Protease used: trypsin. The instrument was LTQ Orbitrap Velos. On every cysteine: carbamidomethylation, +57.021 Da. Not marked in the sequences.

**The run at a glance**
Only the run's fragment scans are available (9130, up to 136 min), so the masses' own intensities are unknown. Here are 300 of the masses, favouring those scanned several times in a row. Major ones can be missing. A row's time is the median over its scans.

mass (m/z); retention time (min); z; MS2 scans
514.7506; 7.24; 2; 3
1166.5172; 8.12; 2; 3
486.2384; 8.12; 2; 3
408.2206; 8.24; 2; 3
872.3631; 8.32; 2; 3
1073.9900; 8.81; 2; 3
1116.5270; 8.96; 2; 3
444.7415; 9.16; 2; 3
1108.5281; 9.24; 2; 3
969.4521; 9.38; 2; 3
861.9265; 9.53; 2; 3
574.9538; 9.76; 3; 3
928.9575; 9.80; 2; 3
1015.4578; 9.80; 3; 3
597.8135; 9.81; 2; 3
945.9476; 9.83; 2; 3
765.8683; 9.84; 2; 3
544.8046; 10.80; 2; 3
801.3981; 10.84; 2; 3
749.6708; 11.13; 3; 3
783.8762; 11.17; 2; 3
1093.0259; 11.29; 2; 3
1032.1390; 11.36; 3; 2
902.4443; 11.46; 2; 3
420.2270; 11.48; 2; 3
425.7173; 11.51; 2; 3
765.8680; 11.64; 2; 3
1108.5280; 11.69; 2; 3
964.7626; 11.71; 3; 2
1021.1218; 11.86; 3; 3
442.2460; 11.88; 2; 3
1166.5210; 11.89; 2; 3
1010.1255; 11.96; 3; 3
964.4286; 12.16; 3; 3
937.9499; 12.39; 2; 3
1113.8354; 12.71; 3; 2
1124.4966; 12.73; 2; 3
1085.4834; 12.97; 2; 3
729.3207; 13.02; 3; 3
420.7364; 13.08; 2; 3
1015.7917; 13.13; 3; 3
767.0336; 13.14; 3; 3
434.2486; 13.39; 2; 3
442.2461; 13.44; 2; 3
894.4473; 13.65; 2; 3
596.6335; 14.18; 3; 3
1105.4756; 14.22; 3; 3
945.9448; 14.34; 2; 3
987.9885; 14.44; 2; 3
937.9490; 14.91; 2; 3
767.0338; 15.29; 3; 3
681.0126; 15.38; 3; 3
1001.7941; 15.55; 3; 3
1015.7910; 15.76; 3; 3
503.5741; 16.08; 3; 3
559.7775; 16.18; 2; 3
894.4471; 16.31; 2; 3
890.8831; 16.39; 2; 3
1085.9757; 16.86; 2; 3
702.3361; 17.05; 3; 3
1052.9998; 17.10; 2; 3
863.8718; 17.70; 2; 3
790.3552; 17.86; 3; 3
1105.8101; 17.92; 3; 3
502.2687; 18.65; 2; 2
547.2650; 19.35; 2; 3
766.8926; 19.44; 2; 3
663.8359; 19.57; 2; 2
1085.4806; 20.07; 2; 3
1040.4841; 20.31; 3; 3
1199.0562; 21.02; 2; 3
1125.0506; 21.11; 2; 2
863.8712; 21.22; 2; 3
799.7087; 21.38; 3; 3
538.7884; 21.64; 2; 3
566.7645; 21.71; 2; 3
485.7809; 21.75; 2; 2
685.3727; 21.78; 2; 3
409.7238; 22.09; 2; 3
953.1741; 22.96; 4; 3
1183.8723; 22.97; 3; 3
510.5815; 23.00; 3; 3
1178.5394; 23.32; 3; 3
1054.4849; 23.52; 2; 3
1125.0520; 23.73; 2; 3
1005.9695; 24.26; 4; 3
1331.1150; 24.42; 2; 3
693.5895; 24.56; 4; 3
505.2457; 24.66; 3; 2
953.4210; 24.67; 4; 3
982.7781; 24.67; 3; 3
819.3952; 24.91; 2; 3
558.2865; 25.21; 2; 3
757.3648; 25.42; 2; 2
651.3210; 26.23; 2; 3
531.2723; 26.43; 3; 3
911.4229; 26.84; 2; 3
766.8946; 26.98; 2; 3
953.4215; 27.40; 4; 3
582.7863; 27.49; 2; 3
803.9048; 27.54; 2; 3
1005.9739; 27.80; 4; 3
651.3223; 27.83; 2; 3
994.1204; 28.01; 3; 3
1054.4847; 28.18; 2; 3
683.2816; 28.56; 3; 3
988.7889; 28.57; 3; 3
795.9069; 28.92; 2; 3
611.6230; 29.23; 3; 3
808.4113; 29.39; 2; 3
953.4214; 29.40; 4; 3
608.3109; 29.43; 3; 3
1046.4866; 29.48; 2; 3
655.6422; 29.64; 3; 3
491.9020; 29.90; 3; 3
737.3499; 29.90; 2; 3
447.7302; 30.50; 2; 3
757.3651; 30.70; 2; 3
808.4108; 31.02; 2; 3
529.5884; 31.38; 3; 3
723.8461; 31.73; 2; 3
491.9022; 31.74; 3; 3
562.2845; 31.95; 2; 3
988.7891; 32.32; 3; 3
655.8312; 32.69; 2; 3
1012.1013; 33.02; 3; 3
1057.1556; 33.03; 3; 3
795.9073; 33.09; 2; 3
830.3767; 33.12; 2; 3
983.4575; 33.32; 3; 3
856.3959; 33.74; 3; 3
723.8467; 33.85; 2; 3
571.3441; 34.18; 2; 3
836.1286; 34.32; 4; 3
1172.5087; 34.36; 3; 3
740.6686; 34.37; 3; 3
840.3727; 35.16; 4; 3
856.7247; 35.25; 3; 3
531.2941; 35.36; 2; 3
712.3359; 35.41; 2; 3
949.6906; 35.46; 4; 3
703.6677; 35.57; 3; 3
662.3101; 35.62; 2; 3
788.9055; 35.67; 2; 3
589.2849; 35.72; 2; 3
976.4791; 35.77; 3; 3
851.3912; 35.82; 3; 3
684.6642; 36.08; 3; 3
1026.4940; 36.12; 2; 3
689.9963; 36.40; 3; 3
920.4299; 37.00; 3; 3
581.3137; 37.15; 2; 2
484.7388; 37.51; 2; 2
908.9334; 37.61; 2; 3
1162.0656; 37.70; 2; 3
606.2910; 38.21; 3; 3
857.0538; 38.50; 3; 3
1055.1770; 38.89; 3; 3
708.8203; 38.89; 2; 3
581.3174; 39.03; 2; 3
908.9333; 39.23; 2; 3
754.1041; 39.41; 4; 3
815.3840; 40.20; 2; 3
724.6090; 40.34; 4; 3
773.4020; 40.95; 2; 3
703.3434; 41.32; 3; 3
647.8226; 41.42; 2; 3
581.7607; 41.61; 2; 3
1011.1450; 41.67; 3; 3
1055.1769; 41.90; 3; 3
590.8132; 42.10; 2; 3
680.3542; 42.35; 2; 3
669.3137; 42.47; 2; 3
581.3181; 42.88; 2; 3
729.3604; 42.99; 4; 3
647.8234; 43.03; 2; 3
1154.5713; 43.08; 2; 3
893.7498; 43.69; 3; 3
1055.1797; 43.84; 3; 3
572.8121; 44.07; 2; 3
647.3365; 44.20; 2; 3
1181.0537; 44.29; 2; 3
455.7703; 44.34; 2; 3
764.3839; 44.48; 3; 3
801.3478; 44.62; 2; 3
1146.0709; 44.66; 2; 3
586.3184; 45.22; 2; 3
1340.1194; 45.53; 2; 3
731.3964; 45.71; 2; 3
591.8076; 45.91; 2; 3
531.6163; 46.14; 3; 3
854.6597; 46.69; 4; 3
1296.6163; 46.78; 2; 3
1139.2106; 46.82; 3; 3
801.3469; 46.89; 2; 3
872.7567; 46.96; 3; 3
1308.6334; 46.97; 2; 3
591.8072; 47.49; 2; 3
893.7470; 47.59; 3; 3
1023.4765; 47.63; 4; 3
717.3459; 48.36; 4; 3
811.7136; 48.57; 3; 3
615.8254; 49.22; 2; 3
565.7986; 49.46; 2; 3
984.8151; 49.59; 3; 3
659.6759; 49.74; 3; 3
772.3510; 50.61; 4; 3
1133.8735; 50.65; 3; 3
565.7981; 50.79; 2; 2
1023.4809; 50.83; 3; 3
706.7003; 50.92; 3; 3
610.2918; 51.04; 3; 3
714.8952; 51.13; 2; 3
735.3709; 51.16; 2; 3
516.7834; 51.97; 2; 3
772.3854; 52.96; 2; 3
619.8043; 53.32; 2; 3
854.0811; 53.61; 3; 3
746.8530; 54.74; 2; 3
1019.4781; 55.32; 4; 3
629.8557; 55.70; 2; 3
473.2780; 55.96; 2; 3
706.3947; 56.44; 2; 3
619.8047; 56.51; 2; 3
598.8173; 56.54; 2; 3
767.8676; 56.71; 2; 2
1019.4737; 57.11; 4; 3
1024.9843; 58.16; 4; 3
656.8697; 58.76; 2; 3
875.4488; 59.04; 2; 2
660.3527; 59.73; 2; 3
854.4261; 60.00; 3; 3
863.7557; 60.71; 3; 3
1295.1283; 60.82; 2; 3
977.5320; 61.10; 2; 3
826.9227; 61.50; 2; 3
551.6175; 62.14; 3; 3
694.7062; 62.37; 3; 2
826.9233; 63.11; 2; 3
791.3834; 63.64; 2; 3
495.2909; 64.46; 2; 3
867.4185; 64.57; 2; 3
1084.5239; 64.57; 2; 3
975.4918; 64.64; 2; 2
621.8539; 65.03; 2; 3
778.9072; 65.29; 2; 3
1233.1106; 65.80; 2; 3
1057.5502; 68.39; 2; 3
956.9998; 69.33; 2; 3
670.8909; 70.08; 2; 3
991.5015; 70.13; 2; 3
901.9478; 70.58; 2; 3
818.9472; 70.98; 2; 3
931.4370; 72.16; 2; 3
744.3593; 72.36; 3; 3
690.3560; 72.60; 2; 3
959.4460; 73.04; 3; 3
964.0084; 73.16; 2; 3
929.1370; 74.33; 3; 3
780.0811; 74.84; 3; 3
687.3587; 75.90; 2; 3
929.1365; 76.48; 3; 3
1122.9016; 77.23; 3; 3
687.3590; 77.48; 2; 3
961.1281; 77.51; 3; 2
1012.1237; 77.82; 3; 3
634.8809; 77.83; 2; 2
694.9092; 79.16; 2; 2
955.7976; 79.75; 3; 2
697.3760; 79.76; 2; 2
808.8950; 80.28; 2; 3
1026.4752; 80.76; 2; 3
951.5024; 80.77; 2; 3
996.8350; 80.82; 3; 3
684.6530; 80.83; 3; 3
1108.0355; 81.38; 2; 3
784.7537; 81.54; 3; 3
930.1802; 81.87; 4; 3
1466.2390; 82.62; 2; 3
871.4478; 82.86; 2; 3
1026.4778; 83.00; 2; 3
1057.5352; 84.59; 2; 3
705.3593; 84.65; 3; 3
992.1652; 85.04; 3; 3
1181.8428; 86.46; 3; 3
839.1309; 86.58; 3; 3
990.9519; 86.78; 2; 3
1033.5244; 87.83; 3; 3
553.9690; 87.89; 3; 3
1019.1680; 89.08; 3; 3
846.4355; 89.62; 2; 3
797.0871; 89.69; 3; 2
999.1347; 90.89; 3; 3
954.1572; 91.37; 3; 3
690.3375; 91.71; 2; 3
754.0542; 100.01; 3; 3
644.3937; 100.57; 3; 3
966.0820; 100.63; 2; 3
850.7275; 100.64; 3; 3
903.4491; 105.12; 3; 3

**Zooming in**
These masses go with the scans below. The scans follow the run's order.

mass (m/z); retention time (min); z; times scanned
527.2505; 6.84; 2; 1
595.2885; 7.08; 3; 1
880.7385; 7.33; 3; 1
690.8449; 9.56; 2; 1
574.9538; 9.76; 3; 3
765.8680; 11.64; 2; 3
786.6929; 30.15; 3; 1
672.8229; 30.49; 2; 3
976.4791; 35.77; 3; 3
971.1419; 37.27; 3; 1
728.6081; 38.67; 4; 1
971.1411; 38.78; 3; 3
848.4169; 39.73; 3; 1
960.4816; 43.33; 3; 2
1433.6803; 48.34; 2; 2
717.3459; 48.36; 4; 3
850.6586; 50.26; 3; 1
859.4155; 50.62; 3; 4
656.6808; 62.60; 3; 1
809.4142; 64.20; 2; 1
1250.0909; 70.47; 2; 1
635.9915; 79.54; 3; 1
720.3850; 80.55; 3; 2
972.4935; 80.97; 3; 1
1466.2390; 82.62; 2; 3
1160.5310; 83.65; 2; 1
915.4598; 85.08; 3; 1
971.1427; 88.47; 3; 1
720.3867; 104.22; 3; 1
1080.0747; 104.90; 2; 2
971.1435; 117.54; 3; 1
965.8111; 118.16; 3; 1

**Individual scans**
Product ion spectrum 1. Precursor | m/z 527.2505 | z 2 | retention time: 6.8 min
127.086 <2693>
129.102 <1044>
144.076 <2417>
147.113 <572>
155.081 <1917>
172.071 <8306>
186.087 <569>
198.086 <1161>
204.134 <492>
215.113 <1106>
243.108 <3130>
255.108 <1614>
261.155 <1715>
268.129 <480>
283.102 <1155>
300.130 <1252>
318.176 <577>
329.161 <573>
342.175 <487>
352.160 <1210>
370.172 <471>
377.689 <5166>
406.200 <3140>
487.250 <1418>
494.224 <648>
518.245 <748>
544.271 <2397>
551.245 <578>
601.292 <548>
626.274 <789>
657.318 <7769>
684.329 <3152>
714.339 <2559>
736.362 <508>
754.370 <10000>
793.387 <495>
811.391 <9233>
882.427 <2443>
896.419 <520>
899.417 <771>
Peak annotations: 147.113 is y1 +K; 261.155 is y2 +N; 318.176 is y3 +G; 684.329 is y7; 899.417 is y10 +SGA; 155.081 is b2 +GP; 370.172 is b5 +SGA; 129.102 is y1-H2O; 352.160 is b5-H2O; 127.086 is a2; 342.175 is a5; 518.245 is prec-H2O++
Leading candidate: GPSGAPGPDGNK (90%)

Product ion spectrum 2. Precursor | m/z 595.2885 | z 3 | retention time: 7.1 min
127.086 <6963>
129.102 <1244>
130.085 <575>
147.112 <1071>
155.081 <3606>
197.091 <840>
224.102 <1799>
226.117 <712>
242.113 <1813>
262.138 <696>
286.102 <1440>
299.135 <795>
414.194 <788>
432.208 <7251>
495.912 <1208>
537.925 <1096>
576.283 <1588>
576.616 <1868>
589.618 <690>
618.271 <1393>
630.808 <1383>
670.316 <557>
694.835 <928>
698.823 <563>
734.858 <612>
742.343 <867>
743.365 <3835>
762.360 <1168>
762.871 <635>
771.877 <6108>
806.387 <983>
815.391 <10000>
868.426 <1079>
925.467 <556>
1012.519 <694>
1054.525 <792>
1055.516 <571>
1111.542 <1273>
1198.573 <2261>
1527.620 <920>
Peak annotations: none
Leading candidate: unidentified

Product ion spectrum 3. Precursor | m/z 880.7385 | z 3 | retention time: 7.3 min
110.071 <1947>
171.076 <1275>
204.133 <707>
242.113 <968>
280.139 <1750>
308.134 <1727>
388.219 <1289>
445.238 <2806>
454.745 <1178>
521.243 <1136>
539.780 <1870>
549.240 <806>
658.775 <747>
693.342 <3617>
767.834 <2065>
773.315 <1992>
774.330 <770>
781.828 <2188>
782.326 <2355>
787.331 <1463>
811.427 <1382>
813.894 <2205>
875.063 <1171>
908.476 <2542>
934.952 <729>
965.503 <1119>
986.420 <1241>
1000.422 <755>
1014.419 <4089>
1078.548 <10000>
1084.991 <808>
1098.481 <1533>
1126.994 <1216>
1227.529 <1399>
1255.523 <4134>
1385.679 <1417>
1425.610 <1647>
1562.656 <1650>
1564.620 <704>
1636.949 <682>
Peak annotations: 204.133 is y2 +GK; 388.219 is y4 +P[Oxidation]A; 445.238 is y5 +G; 811.427 is y9; 908.476 is y10 +P; 454.745 is y10++; 965.503 is y11 +G; 1078.548 is y12 +P[Oxidation]; 539.780 is y12++; 1385.679 is y15 +P[Oxidation]GH; 693.342 is y15++; 813.894 is y18++ +P[Oxidation]GA; 773.315 is b8; 1014.419 is b11 +P[Oxidation]GA; 1255.523 is b14 +P[Oxidation]GA; 1562.656 is b17 +P[Oxidation]GH; 781.828 is b17++; 1000.422 is b22++; 1098.481 is b24++ +PV; 1126.994 is b25++ +G; 986.420 is a11; 1227.529 is a14; 875.063 is prec-NH3+++; 171.076 is internal-P[Oxidation]G; 242.113 is internal-P[Oxidation]GA; 308.134 is internal-P[Oxidation]GH; 549.240 is internal-P[Oxidation]GAP[Oxidation]GH; 110.071 is H immonium; 782.326 is b17++ isotope
Leading candidate: GDRGENGSP[Oxidation]GAP[Oxidation]GAP[Oxidation]GHP[Oxidation]GPP[Oxidation]GPVGP[Oxidation]AGK (35%)

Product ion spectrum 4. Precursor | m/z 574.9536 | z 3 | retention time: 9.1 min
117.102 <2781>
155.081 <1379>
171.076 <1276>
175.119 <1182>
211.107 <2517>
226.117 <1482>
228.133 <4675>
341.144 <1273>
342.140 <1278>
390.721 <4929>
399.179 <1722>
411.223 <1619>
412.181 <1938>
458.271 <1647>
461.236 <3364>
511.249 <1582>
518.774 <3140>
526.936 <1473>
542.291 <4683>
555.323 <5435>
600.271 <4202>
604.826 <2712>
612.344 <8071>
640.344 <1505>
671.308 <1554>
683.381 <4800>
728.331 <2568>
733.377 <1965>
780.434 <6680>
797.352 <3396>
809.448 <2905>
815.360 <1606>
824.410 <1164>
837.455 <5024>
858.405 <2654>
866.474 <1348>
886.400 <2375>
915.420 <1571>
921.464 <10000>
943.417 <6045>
Peak annotations: 175.119 is y1 +R; 458.271 is y4 +P[Oxidation]GL; 555.323 is y5 +P; 612.344 is y6 +G; 683.381 is y7 +A; 780.434 is y8 +P; 390.721 is y8++; 837.455 is y9 +G; 600.271 is b6; 671.308 is b7 +A; 728.331 is b8 +G; 815.360 is b9 +S; 886.400 is b10 +A; 943.417 is b11 +G; 797.352 is b9-H2O; 399.179 is b9-H2O++; 858.405 is a10; 915.420 is a11; 155.081 is internal-GP; 171.076 is internal-P[Oxidation]G; 211.107 is internal-PP[Oxidation]; 226.117 is internal-AGP
Leading candidate: RGSP[Oxidation]GEAGSAGPAGPP[Oxidation]GLR (65%)

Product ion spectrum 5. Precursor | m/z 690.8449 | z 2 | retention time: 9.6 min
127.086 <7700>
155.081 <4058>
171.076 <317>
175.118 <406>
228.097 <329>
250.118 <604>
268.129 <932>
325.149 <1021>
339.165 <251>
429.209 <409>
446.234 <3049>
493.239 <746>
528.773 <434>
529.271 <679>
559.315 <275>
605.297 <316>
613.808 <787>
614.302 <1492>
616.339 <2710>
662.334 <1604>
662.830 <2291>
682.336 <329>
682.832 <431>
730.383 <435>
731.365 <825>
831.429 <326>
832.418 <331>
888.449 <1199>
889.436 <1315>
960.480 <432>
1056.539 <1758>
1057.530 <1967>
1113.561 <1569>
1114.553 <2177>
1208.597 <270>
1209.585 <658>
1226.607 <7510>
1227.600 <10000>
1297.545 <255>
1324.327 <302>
Peak annotations: 175.118 is y1 +R; 446.234 is y4 +P[Oxidation]GT; 559.315 is y5 +I; 616.339 is y6 +G; 730.383 is y7 +N; 831.429 is y8 +T; 888.449 is y9 +G; 1056.539 is y11 +PA; 528.773 is y11++; 1113.561 is y12 +G; 1226.607 is y13 +P[Oxidation]; 613.808 is y13++; 662.334 is y14++ +P; 155.081 is b2 +GP; 268.129 is b3 +P[Oxidation]; 325.149 is b4 +G; 493.239 is b6 +PA; 429.209 is y4-NH3; 1208.597 is y13-H2O; 1209.585 is y13-NH3; 605.297 is y13-NH3++; 250.118 is b3-H2O; 127.086 is a2; 682.336 is prec-NH3++; 171.076 is internal-P[Oxidation]G; 339.165 is internal-P[Oxidation]GPA; 682.832 is prec-NH3++ isotope; 1227.600 is y13 isotope
Leading candidate: GPP[Oxidation]GPAGTNGIP[Oxidation]GTR (75%)

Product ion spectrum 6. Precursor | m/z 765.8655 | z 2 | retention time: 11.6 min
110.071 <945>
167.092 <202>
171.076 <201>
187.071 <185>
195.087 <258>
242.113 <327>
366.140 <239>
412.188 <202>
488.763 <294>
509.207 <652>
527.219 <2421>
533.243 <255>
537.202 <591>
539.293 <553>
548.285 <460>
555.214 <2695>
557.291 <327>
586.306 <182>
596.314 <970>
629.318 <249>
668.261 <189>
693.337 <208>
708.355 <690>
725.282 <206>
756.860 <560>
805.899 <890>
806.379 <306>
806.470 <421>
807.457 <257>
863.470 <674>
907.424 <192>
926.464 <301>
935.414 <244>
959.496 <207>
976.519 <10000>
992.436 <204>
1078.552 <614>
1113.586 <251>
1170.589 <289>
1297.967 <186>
Peak annotations: 539.293 is y5; 596.314 is y6 +G; 863.470 is y9 +GPI; 976.519 is y10 +P[Oxidation]; 488.763 is y10++; 1113.586 is y11 +H; 557.291 is y11++; 1170.589 is y12 +G; 629.318 is y13++ +S; 708.355 is y15++ +GT; 555.214 is b6; 668.261 is b7 +P[Oxidation]; 725.282 is b8 +G; 935.414 is b10 +PI; 992.436 is b11 +G; 959.496 is y10-NH3; 537.202 is b6-H2O; 527.219 is a6; 907.424 is a10; 756.860 is prec-H2O++; 167.092 is internal-GH-CO; 171.076 is internal-P[Oxidation]G; 195.087 is internal-GH; 110.071 is H immonium
Leading candidate: DGTSGHP[Oxidation]GPIGPP[Oxidation]GPR (65%)

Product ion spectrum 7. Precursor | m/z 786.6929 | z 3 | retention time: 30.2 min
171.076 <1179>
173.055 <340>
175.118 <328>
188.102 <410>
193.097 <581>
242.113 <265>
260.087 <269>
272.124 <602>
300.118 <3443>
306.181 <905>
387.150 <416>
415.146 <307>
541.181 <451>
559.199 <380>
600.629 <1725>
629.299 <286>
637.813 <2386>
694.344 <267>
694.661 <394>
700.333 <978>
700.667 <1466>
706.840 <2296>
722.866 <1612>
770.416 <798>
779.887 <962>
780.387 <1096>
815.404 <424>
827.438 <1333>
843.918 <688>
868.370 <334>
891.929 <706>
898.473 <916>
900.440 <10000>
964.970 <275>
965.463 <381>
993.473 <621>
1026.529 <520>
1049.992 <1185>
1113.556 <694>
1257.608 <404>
Peak annotations: 175.118 is y1 +R; 637.813 is y13++; 722.866 is y15++ +GL; 779.887 is y16++ +N; 815.404 is y17++ +A; 843.918 is y18++ +G; 900.440 is y19++ +P[Oxidation]; 964.970 is y20++ +E; 993.473 is y21++ +G; 1049.992 is y22++ +P[Oxidation]; 700.333 is y22+++; 173.055 is b2 +DG; 260.087 is b3 +S; 559.199 is b6 +P[Oxidation]GE; 629.299 is y13-NH3++; 891.929 is y19-NH3++; 171.076 is internal-P[Oxidation]G; 242.113 is internal-P[Oxidation]GA; 300.118 is internal-P[Oxidation]GE; 387.150 is internal-SP[Oxidation]GE; 700.667 is y22+++ isotope; 780.387 is y16++ isotope; 965.463 is y20++ isotope
Leading candidate: DGSP[Oxidation]GEP[Oxidation]GANGLP[Oxidation]GAAGERGPSGFR (70%)

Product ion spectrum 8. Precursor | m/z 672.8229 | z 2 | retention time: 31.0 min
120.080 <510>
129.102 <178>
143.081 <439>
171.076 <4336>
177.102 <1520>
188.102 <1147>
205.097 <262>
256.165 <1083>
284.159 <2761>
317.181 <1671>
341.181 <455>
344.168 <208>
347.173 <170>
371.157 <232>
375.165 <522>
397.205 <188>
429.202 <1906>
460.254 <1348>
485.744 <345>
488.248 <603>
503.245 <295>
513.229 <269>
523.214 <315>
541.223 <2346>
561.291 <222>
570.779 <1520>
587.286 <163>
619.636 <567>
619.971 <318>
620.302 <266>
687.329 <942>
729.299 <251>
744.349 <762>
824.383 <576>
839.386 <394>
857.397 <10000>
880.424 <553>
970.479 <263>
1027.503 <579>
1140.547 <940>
Peak annotations: 317.181 is y3 +P[Oxidation]GK; 503.245 is y5 +GE; 687.329 is y7 +PS; 344.168 is y7++; 744.349 is y8 +G; 857.397 is y9 +P[Oxidation]; 429.202 is y9++; 970.479 is y10 +L; 485.744 is y10++; 1027.503 is y11 +G; 1140.547 is y12 +P[Oxidation]; 570.779 is y12++; 205.097 is b2 +GF; 375.165 is b4 +P[Oxidation]G; 488.248 is b5 +L; 129.102 is y1-H2O; 839.386 is y9-H2O; 824.383 is b9-H2O; 177.102 is a2; 347.173 is a4; 460.254 is a5; 143.081 is internal-P[Oxidation]G-CO; 171.076 is internal-P[Oxidation]G; 284.159 is internal-P[Oxidation]GL; 341.181 is internal-GLP[Oxidation]G; 371.157 is internal-PSGE; 397.205 is internal-P[Oxidation]GLP[Oxidation]; 541.223 is internal-P[Oxidation]GPSGE; 120.080 is F immonium
Leading candidate: GFP[Oxidation]GLP[Oxidation]GPSGEP[Oxidation]GK (75%)

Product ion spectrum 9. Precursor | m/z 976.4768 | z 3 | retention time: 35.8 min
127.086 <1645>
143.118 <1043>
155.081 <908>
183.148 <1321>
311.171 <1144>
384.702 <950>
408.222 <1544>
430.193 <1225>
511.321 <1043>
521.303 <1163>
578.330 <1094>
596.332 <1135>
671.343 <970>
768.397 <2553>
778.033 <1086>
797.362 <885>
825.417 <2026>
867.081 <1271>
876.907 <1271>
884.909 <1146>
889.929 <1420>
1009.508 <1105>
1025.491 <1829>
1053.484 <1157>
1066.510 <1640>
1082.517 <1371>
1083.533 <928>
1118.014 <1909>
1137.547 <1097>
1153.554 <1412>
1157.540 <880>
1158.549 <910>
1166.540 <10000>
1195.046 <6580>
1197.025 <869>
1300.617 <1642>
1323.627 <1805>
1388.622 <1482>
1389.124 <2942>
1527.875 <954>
Peak annotations: 671.343 is y7; 768.397 is y8 +P; 384.702 is y8++; 825.417 is y9 +G; 1025.491 is y11 +P[Oxidation]S; 1082.517 is y12 +G; 1153.554 is y13 +A; 876.907 is y19++; 1118.014 is y25++; 1166.540 is y26++ +P; 1195.046 is y27++ +G; 596.332 is b7; 1157.540 is y26-H2O++; 311.171 is b4-H2O; 408.222 is b5-H2O; 521.303 is b6-H2O; 578.330 is b7-H2O; 143.118 is a2; 127.086 is internal-GP-CO; 155.081 is internal-GP; 430.193 is internal-DKGE
Leading candidate: GLTGPIGPP[Oxidation]GP[Oxidation]AGAP[Oxidation]GDKGEAGP[Oxidation]SGPP[Oxidation]GPTGAR (25%); else GLTGPIGP[Oxidation]P[Oxidation]GPAGAP[Oxidation]GDKGEAGP[Oxidation]SGPP[Oxidation]GPTGAR (10%)

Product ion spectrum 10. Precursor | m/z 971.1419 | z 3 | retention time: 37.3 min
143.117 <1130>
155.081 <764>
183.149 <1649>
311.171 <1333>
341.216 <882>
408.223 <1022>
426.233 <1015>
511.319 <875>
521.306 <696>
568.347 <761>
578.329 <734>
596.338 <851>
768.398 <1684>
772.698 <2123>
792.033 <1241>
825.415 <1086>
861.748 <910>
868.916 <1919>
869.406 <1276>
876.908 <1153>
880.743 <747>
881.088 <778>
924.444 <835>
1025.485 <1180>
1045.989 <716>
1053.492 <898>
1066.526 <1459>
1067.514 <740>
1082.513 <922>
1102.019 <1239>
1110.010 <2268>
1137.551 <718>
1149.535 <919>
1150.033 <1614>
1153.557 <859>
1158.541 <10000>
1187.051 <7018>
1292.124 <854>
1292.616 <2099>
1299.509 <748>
Peak annotations: 768.398 is y8; 825.415 is y9 +G; 1082.513 is y12 +GP[Oxidation]S; 1153.557 is y13 +A; 876.908 is y19++; 1053.492 is y24++; 1110.010 is y25++ +P[Oxidation]; 1158.541 is y26++ +P; 1187.051 is y27++ +G; 1292.124 is y29++ +PI; 426.233 is b5; 596.338 is b7 +IG; 1149.535 is y26-H2O++; 1150.033 is y26-NH3++; 311.171 is b4-H2O; 408.223 is b5-H2O; 521.306 is b6-H2O; 578.329 is b7-H2O; 143.117 is a2; 155.081 is internal-GP; 1292.616 is y29++ isotope
Leading candidate: GLTGPIGPP[Oxidation]GPAGAP[Oxidation]GDKGEAGP[Oxidation]SGPP[Oxidation]GPTGAR (25%)

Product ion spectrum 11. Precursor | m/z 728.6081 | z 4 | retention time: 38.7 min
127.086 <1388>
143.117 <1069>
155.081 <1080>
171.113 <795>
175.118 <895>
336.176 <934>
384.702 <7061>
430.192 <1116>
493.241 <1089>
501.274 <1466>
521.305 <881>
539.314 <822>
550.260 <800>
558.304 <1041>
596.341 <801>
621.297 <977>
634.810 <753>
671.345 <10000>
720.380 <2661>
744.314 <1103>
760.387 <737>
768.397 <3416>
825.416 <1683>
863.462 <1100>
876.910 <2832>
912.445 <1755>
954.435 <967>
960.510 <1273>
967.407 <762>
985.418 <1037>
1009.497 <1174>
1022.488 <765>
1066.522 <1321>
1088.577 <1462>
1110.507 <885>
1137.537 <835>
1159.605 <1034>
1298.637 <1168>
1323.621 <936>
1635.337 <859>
Peak annotations: none
Leading candidate: no peptide assigned

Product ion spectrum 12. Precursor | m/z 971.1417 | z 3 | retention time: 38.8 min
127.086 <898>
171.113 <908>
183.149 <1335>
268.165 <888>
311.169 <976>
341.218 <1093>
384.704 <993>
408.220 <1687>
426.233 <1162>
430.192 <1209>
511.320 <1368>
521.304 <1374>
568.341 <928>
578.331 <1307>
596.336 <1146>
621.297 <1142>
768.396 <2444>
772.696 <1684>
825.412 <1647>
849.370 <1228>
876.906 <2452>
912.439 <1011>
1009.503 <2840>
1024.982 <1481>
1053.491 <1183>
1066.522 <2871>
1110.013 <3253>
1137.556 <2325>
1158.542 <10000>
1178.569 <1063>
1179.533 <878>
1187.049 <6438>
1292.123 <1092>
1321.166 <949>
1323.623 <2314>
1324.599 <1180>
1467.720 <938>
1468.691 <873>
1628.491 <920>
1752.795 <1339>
Peak annotations: 768.396 is y8; 384.704 is y8++; 825.412 is y9 +G; 912.439 is y10 +S; 1009.503 is y11 +P; 1066.522 is y12 +G; 1137.556 is y13 +A; 1323.623 is y15 +GE; 1024.982 is y23++; 1053.491 is y24++ +G; 1110.013 is y25++ +P[Oxidation]; 1158.542 is y26++ +P; 1187.049 is y27++ +G; 1292.123 is y29++ +PI; 171.113 is b2 +GL; 426.233 is b5 +TGP; 596.336 is b7 +IG; 311.169 is b4-H2O; 408.220 is b5-H2O; 521.304 is b6-H2O; 578.331 is b7-H2O; 568.341 is a7; 268.165 is internal-GPI; 430.192 is internal-DKGE
Leading candidate: GLTGPIGPP[Oxidation]GP[Oxidation]AGAP[Oxidation]GDKGEAGPSGPP[Oxidation]GPTGAR (35%)

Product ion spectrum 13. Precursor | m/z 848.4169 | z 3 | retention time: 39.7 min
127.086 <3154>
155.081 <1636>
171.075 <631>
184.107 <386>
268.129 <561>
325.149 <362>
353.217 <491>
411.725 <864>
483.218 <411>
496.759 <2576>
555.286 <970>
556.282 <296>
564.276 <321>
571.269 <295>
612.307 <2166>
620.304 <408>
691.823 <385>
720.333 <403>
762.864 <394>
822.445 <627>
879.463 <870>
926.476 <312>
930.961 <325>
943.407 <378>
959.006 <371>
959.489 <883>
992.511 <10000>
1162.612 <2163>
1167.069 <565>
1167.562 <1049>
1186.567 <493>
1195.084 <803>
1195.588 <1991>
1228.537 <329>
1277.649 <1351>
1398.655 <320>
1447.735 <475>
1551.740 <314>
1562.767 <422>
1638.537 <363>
Peak annotations: 555.286 is y5; 612.307 is y6 +G; 822.445 is y8 +PI; 411.725 is y8++; 879.463 is y9 +G; 992.511 is y10 +P[Oxidation]; 496.759 is y10++; 1195.084 is y25++; 155.081 is b2 +GP; 1186.567 is y25-NH3++; 127.086 is a2; 171.075 is internal-P[Oxidation]G; 268.129 is internal-GPP[Oxidation]; 325.149 is internal-GPP[Oxidation]G; 1195.588 is y25++ isotope
Leading candidate: GPVGPHGPP[Oxidation]GKDGTSGHP[Oxidation]GPIGP[Oxidation]P[Oxidation]GPR (30%)

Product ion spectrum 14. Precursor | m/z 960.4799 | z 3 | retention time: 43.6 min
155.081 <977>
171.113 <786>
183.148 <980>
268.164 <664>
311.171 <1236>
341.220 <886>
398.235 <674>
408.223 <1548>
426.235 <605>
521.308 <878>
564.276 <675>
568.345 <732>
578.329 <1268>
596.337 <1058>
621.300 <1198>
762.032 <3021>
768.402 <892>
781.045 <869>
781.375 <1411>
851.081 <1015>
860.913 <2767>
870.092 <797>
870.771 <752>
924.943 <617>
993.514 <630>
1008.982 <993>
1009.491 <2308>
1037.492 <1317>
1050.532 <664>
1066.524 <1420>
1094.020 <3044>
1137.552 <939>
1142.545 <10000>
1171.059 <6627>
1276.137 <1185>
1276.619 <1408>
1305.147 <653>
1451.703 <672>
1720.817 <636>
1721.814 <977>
Peak annotations: 768.402 is y8; 1009.491 is y11 +PSG; 1066.524 is y12 +G; 1137.552 is y13 +A; 1451.703 is y16 +KGE; 1720.817 is y19 +PGD; 860.913 is y19++; 924.943 is y21++ +GA; 1008.982 is y23++ +PA; 1037.492 is y24++ +G; 1094.020 is y25++ +P[Oxidation]; 1142.545 is y26++ +P; 1171.059 is y27++ +G; 1276.137 is y29++ +PI; 870.092 is y30+++ +G; 171.113 is b2 +GL; 426.235 is b5 +TGP; 596.337 is b7 +IG; 311.171 is b4-H2O; 408.223 is b5-H2O; 521.308 is b6-H2O; 578.329 is b7-H2O; 398.235 is a5; 568.345 is a7; 155.081 is internal-GP; 268.164 is internal-GPI; 1721.814 is y19 isotope
Leading candidate: GLTGPIGPP[Oxidation]GPAGAPGDKGEAGPSGPP[Oxidation]GPTGAR (35%)

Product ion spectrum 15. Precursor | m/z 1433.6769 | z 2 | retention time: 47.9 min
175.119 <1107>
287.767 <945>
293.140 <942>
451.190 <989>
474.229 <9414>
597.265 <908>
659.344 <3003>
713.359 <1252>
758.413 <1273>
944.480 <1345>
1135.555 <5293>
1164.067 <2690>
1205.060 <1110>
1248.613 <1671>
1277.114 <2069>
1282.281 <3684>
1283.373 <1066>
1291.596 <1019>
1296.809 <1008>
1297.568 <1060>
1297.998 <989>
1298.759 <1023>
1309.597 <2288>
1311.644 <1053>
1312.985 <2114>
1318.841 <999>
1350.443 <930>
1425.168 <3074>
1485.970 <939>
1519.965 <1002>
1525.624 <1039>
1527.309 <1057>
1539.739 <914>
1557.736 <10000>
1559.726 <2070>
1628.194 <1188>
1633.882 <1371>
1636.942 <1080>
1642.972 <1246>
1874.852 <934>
Peak annotations: 175.119 is y1 +R; 474.229 is y4 +P[Oxidation]GE; 659.344 is y6 +GK; 758.413 is y7 +V; 944.480 is y9 +GE; 1557.736 is y16; 1135.555 is y23++; 1164.067 is y24++ +G; 597.265 is b7; 1309.597 is b14; 1539.739 is y16-H2O; 451.190 is b5-H2O; 1291.596 is b14-H2O; 1559.726 is b17-NH3; 1425.168 is prec-NH3++
Leading candidate: GEQGPAGPP[Oxidation]GFQGLP[Oxidation]GPSGTTGEVGKP[Oxidation]GER (35%)

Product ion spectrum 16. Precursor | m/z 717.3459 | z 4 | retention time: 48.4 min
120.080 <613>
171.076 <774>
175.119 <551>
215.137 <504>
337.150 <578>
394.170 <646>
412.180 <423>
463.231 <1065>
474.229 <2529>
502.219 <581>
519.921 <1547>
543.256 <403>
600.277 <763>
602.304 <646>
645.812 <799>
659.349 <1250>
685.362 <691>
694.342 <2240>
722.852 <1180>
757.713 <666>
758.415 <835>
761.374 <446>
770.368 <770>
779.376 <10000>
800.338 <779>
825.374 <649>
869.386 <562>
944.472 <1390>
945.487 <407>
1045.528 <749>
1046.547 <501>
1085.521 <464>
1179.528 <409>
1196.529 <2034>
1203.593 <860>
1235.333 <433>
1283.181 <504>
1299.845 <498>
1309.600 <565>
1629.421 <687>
Peak annotations: 175.119 is y1 +R; 474.229 is y4 +P[Oxidation]GE; 659.349 is y6 +GK; 758.415 is y7 +V; 944.472 is y9 +GE; 1045.528 is y10 +T; 1203.593 is y12 +GT; 602.304 is y12++; 645.812 is y13++ +S; 694.342 is y14++ +P; 463.231 is y14+++; 722.852 is y15++ +G; 779.376 is y16++ +P[Oxidation]; 519.921 is y16+++; 1196.529 is b13; 770.368 is y16-H2O++; 171.076 is internal-P[Oxidation]G; 412.180 is internal-EQGP; 543.256 is internal-PP[Oxidation]GFQ; 600.277 is internal-PP[Oxidation]GFQG; 120.080 is F immonium
Leading candidate: GEQGPAGPP[Oxidation]GFQGLP[Oxidation]GPSGTTGEVGKP[Oxidation]GER (35%)

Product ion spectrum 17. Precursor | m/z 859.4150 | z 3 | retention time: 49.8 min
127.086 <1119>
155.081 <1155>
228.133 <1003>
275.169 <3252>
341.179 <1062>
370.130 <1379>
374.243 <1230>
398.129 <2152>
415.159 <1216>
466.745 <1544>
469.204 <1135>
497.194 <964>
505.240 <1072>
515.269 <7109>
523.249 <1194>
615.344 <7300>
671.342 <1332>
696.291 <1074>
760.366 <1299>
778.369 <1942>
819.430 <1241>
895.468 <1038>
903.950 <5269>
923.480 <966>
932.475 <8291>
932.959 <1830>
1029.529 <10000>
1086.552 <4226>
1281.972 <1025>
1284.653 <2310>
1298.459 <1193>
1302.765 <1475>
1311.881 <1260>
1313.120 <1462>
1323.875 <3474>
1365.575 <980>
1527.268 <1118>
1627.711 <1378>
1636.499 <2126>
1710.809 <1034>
Peak annotations: 275.169 is y3 +GAK; 374.243 is y4 +V; 615.344 is y7 +P[Oxidation]GA; 819.430 is y9 +GF; 932.475 is y10 +P[Oxidation]; 466.745 is y10++; 1029.529 is y11 +P; 515.269 is y11++; 1086.552 is y12 +G; 1284.653 is y14 +PT; 671.342 is y15++ +G; 903.950 is y20++; 415.159 is b5; 398.129 is b5-NH3; 497.194 is b6-NH3; 696.291 is b9-NH3; 1627.711 is b20-NH3; 127.086 is internal-GP-CO; 155.081 is internal-GP; 228.133 is internal-GAV; 341.179 is internal-P[Oxidation]GAV; 523.249 is internal-PP[Oxidation]GPTG
Leading candidate: GNDGAVGAAGPP[Oxidation]GPTGPTGPP[Oxidation]GFP[Oxidation]GAVGAK (35%)

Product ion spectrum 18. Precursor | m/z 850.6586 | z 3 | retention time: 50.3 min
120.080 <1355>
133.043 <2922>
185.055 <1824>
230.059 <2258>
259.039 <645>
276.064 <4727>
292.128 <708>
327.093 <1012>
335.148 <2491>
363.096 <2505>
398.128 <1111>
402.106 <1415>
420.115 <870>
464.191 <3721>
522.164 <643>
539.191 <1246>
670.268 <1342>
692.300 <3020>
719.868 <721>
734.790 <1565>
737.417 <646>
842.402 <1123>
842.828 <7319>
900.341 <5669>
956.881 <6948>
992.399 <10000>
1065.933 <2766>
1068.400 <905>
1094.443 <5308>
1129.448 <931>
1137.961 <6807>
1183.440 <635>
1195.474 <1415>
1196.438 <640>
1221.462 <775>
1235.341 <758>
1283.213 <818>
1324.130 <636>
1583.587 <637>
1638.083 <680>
Peak annotations: 335.148 is y2 +CR; 464.191 is y3 +E; 692.300 is y5 +ID; 1068.400 is y8 +CTD; 1183.440 is y9 +N[Deamidated]; 670.268 is y10++ +R; 734.790 is y11++ +E; 842.828 is y13++ +SE; 900.341 is y14++ +D; 956.881 is y15++ +L; 992.399 is y16++ +A; 1065.933 is y17++ +F; 1094.443 is y18++ +G; 1137.961 is y19++ +S; 1195.474 is y20++ +D; 276.064 is b2 +CD; 363.096 is b3 +S; 420.115 is b4 +G; 1129.448 is y19-NH3++; 402.106 is b4-H2O; 133.043 is a1; 292.128 is internal-SGF; 120.080 is F immonium
Leading candidate: CDSGFALDSEERN[Deamidated]CTDIDECR (90%)

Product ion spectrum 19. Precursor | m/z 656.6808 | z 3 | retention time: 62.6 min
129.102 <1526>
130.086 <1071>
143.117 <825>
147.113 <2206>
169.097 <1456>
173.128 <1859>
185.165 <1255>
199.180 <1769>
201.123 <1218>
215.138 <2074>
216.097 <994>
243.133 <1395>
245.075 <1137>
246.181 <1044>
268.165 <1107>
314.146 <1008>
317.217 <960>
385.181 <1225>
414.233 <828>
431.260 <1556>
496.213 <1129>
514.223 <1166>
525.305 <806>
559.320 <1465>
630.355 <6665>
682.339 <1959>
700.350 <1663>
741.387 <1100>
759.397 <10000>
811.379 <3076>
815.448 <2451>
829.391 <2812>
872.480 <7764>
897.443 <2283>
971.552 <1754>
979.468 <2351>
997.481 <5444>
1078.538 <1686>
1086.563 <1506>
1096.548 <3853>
Peak annotations: 147.113 is y1 +K; 246.181 is y2 +V; 317.217 is y3 +A; 431.260 is y4 +N; 559.320 is y5 +Q; 630.355 is y6 +A; 759.397 is y7 +E; 872.480 is y8 +I; 971.552 is y9 +V; 245.075 is b2 +ED; 700.350 is b6; 829.391 is b7 +E; 997.481 is b9 +PA; 1096.548 is b10 +V; 129.102 is y1-H2O; 130.086 is y1-NH3; 414.233 is y4-NH3; 741.387 is y7-H2O; 682.339 is b6-H2O; 811.379 is b7-H2O; 979.468 is b9-H2O; 1078.538 is b10-H2O; 169.097 is internal-PA; 215.138 is internal-IE-CO; 243.133 is internal-IE; 268.165 is internal-PAV; 314.146 is internal-AQN; 385.181 is internal-AQNA
Leading candidate: EDLDKVEPAVIEAQNAVK (99%)

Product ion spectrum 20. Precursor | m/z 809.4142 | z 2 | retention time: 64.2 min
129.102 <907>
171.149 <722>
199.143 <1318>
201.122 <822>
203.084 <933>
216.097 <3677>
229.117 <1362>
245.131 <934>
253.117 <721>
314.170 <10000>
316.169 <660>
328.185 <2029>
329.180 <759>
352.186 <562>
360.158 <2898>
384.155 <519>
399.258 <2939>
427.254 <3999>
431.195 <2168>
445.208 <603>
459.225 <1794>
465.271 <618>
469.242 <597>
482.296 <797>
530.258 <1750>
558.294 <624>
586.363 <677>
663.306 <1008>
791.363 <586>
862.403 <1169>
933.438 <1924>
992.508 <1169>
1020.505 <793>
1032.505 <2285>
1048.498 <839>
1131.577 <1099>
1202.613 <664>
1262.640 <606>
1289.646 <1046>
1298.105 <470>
Peak annotations: 663.306 is y5; 791.363 is y6 +Q; 862.403 is y7 +A; 933.438 is y8 +A; 1032.505 is y9 +V; 1131.577 is y10 +V; 1202.613 is y11 +A; 1289.646 is y12 +S; 216.097 is b2 +TN; 329.180 is b3 +L; 129.102 is y1-H2O; 445.208 is y3-NH3; 469.242 is b5-H2O
Leading candidate: TNLSAVVAAQSNWEK (99%)

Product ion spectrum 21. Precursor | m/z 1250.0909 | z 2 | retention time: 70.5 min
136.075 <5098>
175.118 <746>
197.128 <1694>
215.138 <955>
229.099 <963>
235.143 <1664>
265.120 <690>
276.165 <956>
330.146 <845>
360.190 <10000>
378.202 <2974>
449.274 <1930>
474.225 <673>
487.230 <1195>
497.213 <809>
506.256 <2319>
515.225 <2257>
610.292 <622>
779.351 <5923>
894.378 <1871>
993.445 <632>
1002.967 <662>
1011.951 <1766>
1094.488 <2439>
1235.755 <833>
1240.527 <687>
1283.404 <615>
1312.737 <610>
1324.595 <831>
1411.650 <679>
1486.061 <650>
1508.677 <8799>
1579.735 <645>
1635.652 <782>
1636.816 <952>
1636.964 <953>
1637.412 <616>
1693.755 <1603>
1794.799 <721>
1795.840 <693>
Peak annotations: 175.118 is y1 +R; 276.165 is y2 +T; 506.256 is y4 +TE; 779.351 is y7 +GTD; 894.378 is y8 +D; 993.445 is y9 +V; 1094.488 is y10 +T; 1324.595 is y12 +MV; 1411.650 is y13 +S; 1508.677 is y14 +P; 1579.735 is y15 +A; 1693.755 is y17 +GG; 1794.799 is y18 +T; 1011.951 is y20++ +PM; 215.138 is b2 +IT; 378.202 is b3 +Y; 1002.967 is y20-H2O++; 197.128 is b2-H2O; 360.190 is b3-H2O; 229.099 is internal-PM; 330.146 is internal-PMT; 515.225 is internal-PMTGGA; 136.075 is Y immonium
Leading candidate: ITYVPMTGGAPSMVTVDGTDTETR (99%)

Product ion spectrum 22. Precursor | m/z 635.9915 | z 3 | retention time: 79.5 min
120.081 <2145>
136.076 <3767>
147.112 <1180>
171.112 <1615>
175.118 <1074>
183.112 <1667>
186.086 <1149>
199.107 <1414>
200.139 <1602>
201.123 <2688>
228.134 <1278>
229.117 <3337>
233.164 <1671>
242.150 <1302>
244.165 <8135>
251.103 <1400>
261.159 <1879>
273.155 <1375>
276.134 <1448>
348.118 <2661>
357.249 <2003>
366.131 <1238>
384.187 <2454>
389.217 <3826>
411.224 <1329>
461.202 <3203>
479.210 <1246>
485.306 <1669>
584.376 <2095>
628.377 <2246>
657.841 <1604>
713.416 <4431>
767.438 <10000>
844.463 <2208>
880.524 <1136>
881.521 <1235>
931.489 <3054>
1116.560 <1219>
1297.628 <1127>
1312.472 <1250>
Peak annotations: 147.112 is y1 +K; 244.165 is y2 +P; 357.249 is y3 +L; 485.306 is y4 +Q; 584.376 is y5 +V; 713.416 is y6 +E; 844.463 is y7 +M; 931.489 is y8 +S; 1116.560 is y10 +GQ; 657.841 is y12++ +PT; 229.117 is b2 +LN[Deamidated]; 479.210 is b4 +YS; 461.202 is b4-H2O; 201.123 is a2; 171.112 is internal-PT-CO; 186.086 is internal-GQ; 199.107 is internal-PT; 200.139 is internal-VQ-CO; 228.134 is internal-VQ; 242.150 is internal-QL; 251.103 is internal-YS; 348.118 is internal-N[Deamidated]YS-H2O; 366.131 is internal-N[Deamidated]YS; 384.187 is internal-PTGQ; 136.076 is Y immonium
Leading candidate: LN[Deamidated]YSLPTGQSMEVQLPK (95%)

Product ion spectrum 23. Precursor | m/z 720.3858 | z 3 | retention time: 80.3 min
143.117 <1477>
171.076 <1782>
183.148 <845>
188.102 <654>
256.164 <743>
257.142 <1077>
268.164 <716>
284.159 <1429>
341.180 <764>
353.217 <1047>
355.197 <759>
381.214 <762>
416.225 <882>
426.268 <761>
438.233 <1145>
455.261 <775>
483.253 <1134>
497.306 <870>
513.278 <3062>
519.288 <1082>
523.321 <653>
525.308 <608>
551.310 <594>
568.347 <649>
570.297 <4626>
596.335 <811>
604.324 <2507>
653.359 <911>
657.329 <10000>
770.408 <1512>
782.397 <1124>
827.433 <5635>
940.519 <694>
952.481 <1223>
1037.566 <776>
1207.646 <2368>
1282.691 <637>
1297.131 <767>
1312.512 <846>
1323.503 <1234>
Peak annotations: 416.225 is y4; 513.278 is y5 +P; 257.142 is y5++; 570.297 is y6 +G; 657.329 is y7 +S; 770.408 is y8 +I; 827.433 is y9 +G; 940.519 is y10 +L; 1037.566 is y11 +P; 519.288 is y11++; 1207.646 is y13 +P[Oxidation]G; 604.324 is y13++; 284.159 is b3 +GLP[Oxidation]; 341.180 is b4 +G; 653.359 is b8; 143.117 is a2; 256.164 is a3; 171.076 is internal-P[Oxidation]G; 268.164 is internal-GPL; 355.197 is internal-P[Oxidation]GIA; 381.214 is internal-P[Oxidation]GPL; 438.233 is internal-P[Oxidation]GPLG; 483.253 is internal-P[Oxidation]GIAGA
Leading candidate: GLP[Oxidation]GIAGALGEP[Oxidation]GPLGISGPP[Oxidation]GAR (70%)

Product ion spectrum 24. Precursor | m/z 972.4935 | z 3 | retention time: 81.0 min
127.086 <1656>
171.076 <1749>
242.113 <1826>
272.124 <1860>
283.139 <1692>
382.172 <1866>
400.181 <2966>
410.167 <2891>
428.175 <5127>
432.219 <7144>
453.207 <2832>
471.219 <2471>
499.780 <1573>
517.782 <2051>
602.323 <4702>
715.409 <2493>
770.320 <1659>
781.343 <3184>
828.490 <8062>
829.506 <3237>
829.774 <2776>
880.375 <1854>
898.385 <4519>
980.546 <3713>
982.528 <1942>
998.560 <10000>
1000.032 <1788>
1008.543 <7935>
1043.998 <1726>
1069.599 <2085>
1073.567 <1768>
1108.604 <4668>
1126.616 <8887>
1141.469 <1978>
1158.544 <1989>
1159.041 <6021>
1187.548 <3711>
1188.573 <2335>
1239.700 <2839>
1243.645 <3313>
Peak annotations: 432.219 is y4; 602.323 is y6 +GL; 715.409 is y7 +L; 828.490 is y8 +I; 998.560 is y10 +P[Oxidation]G; 499.780 is y10++; 1069.599 is y11 +A; 1126.616 is y12 +G; 1239.700 is y13 +L; 242.113 is b3 +GPS; 428.175 is b5 +GE; 770.320 is b9; 898.385 is b11 +GA; 980.546 is y10-H2O; 1108.604 is y12-H2O; 410.167 is b5-H2O; 880.375 is b11-H2O; 127.086 is a2; 400.181 is a5; 171.076 is internal-P[Oxidation]G; 272.124 is internal-P[Oxidation]GT; 283.139 is internal-GPQ; 471.219 is internal-P[Oxidation]GTAGA
Leading candidate: GPSGEP[Oxidation]GTAGAPGTAGPQGLLGAP[Oxidation]GILGLP[Oxidation]GSR (35%)

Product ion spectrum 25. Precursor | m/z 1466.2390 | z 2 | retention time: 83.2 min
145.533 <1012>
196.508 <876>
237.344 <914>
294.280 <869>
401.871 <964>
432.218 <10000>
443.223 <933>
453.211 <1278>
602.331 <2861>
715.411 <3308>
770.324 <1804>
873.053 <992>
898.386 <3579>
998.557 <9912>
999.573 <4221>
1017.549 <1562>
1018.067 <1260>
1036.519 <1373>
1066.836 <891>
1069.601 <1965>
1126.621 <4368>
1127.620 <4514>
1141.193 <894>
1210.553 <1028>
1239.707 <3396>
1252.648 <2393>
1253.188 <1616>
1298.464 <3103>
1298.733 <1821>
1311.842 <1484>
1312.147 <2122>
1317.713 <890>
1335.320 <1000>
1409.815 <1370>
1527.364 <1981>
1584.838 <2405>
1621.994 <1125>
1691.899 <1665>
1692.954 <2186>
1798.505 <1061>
Peak annotations: 432.218 is y4; 602.331 is y6 +GL; 715.411 is y7 +L; 998.557 is y10 +P[Oxidation]GI; 1069.601 is y11 +A; 1126.621 is y12 +G; 1239.707 is y13 +L; 1409.815 is y15 +GL; 1017.549 is y22++; 1252.648 is y28++; 770.324 is b9; 898.386 is b11 +GA; 1127.620 is y12 isotope
Leading candidate: GPSGEP[Oxidation]GTAGAP[Oxidation]GTAGPQGLLGAP[Oxidation]GILGLP[Oxidation]GSR (35%)

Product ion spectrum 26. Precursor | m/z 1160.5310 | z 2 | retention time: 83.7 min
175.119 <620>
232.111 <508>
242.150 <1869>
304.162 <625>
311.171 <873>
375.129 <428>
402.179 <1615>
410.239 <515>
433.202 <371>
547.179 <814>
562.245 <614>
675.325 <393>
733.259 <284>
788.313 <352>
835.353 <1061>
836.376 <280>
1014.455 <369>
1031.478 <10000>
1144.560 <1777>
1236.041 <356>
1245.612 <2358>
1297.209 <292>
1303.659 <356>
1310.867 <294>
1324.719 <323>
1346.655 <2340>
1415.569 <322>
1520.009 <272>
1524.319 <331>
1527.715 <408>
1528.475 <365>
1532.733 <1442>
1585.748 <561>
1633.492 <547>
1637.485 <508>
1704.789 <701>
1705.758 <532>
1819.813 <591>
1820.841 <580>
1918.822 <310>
Peak annotations: 175.119 is y1 +R; 304.162 is y2 +E; 433.202 is y3 +E; 562.245 is y4 +E; 675.325 is y5 +I; 835.353 is y6 +C; 1031.478 is y8 +PV; 1144.560 is y9 +L; 1245.612 is y10 +T; 1346.655 is y11 +T; 1532.733 is y12 +W; 1704.789 is y14 +GN[Deamidated]; 1819.813 is y15 +D; 242.150 is b2 +IQ; 402.179 is b3 +C; 788.313 is b7; 1014.455 is y8-NH3; 375.129 is internal-CVD
Leading candidate: IQCVDGN[Deamidated]WTTLPVCIEEER (98%)

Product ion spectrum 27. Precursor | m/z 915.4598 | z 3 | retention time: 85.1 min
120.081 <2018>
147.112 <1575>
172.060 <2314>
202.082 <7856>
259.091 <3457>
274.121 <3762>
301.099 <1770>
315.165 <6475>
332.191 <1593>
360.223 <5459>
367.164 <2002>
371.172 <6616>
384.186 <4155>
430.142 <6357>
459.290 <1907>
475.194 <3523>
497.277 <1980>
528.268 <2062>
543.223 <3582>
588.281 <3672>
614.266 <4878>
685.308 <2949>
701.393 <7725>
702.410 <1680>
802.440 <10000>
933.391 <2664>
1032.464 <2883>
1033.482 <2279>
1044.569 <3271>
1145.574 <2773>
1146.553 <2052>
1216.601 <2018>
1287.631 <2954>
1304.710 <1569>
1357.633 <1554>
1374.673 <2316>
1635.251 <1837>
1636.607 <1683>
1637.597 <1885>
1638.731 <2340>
Peak annotations: 147.112 is y1 +K; 360.223 is y3 +NV; 459.290 is y4 +V; 701.393 is y7 +GNA; 802.440 is y8 +T; 1044.569 is y10 +EI; 1374.673 is y13 +DNT; 202.082 is b2 +SN; 315.165 is b3 +L; 475.194 is b4 +C; 588.281 is b5 +L; 274.121 is internal-LC; 371.172 is internal-CLP; 528.268 is internal-PTTLD
Leading candidate: SNLCLPICPTTLDNTEITGNAVNVK (90%)

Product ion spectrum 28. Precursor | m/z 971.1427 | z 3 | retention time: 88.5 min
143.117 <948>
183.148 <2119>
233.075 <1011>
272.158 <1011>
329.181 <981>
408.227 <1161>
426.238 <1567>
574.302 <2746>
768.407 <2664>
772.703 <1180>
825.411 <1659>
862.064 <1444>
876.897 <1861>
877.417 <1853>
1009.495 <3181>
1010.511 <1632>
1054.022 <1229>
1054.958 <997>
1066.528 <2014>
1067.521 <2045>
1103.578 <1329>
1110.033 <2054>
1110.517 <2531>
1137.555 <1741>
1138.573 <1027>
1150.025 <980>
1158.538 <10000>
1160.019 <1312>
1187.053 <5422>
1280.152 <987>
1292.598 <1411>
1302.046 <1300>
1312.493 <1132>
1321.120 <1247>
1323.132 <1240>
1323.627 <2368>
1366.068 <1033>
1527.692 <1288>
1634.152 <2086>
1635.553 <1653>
Peak annotations: 768.407 is y8; 825.411 is y9 +G; 1009.495 is y11 +PS; 1066.528 is y12 +G; 1137.555 is y13 +A; 1323.627 is y15 +GE; 1110.033 is y25++; 1158.538 is y26++ +P; 1187.053 is y27++ +G; 272.158 is b3 +GLT; 329.181 is b4 +G; 426.238 is b5 +P; 1150.025 is y26-NH3++; 408.227 is b5-H2O; 143.117 is a2
Leading candidate: GLTGPIGPP[Oxidation]GP[Oxidation]AGAP[Oxidation]GDKGEAGPSGPP[Oxidation]GPTGAR (25%); else GLTGPIGP[Oxidation]P[Oxidation]GPAGAP[Oxidation]GDKGEAGPSGPP[Oxidation]GPTGAR (5%)

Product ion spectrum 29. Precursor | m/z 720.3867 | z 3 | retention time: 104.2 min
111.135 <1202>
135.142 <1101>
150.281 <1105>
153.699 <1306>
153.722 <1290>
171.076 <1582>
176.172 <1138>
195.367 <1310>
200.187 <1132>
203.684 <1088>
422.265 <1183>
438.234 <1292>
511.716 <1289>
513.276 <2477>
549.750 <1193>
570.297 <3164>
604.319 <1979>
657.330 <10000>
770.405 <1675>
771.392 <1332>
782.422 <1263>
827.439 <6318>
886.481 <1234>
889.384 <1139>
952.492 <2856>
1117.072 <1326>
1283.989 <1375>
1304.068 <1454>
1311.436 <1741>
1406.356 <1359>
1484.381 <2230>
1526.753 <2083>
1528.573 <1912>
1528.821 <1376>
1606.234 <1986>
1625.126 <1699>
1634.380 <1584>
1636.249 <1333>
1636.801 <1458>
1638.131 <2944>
Peak annotations: 513.276 is y5; 570.297 is y6 +G; 657.330 is y7 +S; 770.405 is y8 +I; 827.439 is y9 +G; 604.319 is y13++; 952.492 is b11; 438.234 is internal-P[Oxidation]GPLG
Leading candidate: GLP[Oxidation]GIAGALGEP[Oxidation]GPLGISGPP[Oxidation]GAR (35%)

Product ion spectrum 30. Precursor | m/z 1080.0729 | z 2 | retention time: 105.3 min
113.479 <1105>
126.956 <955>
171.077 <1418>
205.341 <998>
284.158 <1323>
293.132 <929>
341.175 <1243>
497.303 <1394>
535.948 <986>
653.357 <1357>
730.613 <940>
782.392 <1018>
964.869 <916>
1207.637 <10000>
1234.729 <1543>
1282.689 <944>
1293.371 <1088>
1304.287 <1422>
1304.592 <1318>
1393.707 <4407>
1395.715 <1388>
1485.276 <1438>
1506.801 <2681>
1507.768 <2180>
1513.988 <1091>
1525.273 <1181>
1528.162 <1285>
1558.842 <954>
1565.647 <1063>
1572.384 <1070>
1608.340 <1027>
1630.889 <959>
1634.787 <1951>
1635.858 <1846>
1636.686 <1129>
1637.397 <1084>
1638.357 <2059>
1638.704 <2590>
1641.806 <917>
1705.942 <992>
Peak annotations: 1207.637 is y13; 1393.707 is y15 +GE; 1506.801 is y16 +L; 284.158 is b3 +GLP[Oxidation]; 341.175 is b4 +G; 653.357 is b8
Leading candidate: GLP[Oxidation]GIAGALGEP[Oxidation]GPLGISGPP[Oxidation]GAR (30%)

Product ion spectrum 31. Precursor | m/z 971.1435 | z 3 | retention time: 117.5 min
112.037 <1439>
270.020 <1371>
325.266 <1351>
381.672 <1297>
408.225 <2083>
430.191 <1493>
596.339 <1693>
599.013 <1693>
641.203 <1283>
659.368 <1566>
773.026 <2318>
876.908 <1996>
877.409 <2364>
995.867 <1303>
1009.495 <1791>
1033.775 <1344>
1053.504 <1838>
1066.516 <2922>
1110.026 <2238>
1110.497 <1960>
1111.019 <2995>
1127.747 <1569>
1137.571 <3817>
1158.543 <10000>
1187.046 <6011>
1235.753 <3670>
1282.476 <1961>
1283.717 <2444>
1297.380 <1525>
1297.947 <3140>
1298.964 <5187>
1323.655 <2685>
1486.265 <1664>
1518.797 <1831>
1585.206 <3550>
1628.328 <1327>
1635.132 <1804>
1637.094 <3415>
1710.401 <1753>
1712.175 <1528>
Peak annotations: 1009.495 is y11; 1066.516 is y12 +G; 1137.571 is y13 +A; 1053.504 is y24++; 1110.026 is y25++ +P[Oxidation]; 1158.543 is y26++ +P; 1187.046 is y27++ +G; 596.339 is b7; 408.225 is b5-H2O; 430.191 is internal-DKGE
Leading candidate: GLTGPIGPP[Oxidation]GP[Oxidation]AGAP[Oxidation]GDKGEAGPSGPP[Oxidation]GPTGAR (30%)

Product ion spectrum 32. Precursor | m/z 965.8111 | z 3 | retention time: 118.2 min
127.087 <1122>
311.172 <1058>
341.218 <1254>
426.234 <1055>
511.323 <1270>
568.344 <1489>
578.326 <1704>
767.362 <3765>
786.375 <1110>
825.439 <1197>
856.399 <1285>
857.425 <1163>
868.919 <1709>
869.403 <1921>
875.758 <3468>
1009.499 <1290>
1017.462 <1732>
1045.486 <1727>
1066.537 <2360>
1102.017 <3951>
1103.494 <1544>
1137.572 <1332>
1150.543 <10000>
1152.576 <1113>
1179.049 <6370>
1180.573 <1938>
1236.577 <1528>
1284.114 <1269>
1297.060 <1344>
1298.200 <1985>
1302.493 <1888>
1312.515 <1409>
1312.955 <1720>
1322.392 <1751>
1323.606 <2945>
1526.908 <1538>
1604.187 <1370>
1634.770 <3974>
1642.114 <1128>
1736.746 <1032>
Peak annotations: 1009.499 is y11; 1066.537 is y12 +G; 1137.572 is y13 +A; 1323.606 is y15 +GE; 868.919 is y19++; 1045.486 is y24++; 1102.017 is y25++ +P[Oxidation]; 1150.543 is y26++ +P; 1179.049 is y27++ +G; 1284.114 is y29++ +PI; 426.234 is b5; 311.172 is b4-H2O; 578.326 is b7-H2O
Leading candidate: GLTGPIGPP[Oxidation]GPAGAP[Oxidation]GDKGEAGPSGPP[Oxidation]GPTGAR (30%)

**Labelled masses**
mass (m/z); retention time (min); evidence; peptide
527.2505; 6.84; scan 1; GPSGAPGPDGNK
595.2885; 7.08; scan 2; not assigned
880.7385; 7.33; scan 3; GDRGENGSP[Oxidation]GAP[Oxidation]GAP[Oxidation]GHP[Oxidation]GPP[Oxidation]GPVGP[Oxidation]AGK (only a guess)
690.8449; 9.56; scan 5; GPP[Oxidation]GPAGTNGIP[Oxidation]GTR (uncertain)
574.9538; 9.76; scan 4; RGSP[Oxidation]GEAGSAGPAGPP[Oxidation]GLR (uncertain)
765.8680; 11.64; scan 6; DGTSGHP[Oxidation]GPIGPP[Oxidation]GPR (uncertain)
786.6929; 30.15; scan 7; DGSP[Oxidation]GEP[Oxidation]GANGLP[Oxidation]GAAGERGPSGFR (uncertain)
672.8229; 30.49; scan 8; GFP[Oxidation]GLP[Oxidation]GPSGEP[Oxidation]GK (uncertain)
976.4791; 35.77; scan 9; GLTGPIGPP[Oxidation]GP[Oxidation]AGAP[Oxidation]GDKGEAGP[Oxidation]SGPP[Oxidation]GPTGAR (only a guess)
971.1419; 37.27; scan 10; GLTGPIGPP[Oxidation]GPAGAP[Oxidation]GDKGEAGP[Oxidation]SGPP[Oxidation]GPTGAR (only a guess)
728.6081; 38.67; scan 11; not assigned
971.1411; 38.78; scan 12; GLTGPIGPP[Oxidation]GP[Oxidation]AGAP[Oxidation]GDKGEAGPSGPP[Oxidation]GPTGAR (only a guess)
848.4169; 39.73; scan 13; GPVGPHGPP[Oxidation]GKDGTSGHP[Oxidation]GPIGP[Oxidation]P[Oxidation]GPR (only a guess)
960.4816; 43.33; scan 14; GLTGPIGPP[Oxidation]GPAGAPGDKGEAGPSGPP[Oxidation]GPTGAR (only a guess)
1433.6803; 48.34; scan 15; GEQGPAGPP[Oxidation]GFQGLP[Oxidation]GPSGTTGEVGKP[Oxidation]GER (only a guess)
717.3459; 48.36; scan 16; GEQGPAGPP[Oxidation]GFQGLP[Oxidation]GPSGTTGEVGKP[Oxidation]GER (only a guess)
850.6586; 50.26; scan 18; CDSGFALDSEERN[Deamidated]CTDIDECR
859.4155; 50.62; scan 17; GNDGAVGAAGPP[Oxidation]GPTGPTGPP[Oxidation]GFP[Oxidation]GAVGAK (only a guess)
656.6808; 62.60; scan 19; EDLDKVEPAVIEAQNAVK
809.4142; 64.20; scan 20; TNLSAVVAAQSNWEK
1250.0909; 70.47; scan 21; ITYVPMTGGAPSMVTVDGTDTETR
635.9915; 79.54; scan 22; LN[Deamidated]YSLPTGQSMEVQLPK
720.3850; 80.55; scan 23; GLP[Oxidation]GIAGALGEP[Oxidation]GPLGISGPP[Oxidation]GAR (uncertain)
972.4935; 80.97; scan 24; GPSGEP[Oxidation]GTAGAPGTAGPQGLLGAP[Oxidation]GILGLP[Oxidation]GSR (only a guess)
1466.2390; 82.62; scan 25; GPSGEP[Oxidation]GTAGAP[Oxidation]GTAGPQGLLGAP[Oxidation]GILGLP[Oxidation]GSR (only a guess)
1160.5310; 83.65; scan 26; IQCVDGN[Deamidated]WTTLPVCIEEER
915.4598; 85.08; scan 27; SNLCLPICPTTLDNTEITGNAVNVK
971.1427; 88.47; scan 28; GLTGPIGPP[Oxidation]GP[Oxidation]AGAP[Oxidation]GDKGEAGPSGPP[Oxidation]GPTGAR (only a guess)
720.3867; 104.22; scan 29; GLP[Oxidation]GIAGALGEP[Oxidation]GPLGISGPP[Oxidation]GAR (only a guess)
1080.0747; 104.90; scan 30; GLP[Oxidation]GIAGALGEP[Oxidation]GPLGISGPP[Oxidation]GAR (only a guess)
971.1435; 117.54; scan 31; GLTGPIGPP[Oxidation]GP[Oxidation]AGAP[Oxidation]GDKGEAGPSGPP[Oxidation]GPTGAR (only a guess)
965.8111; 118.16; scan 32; GLTGPIGPP[Oxidation]GPAGAP[Oxidation]GDKGEAGPSGPP[Oxidation]GPTGAR (only a guess)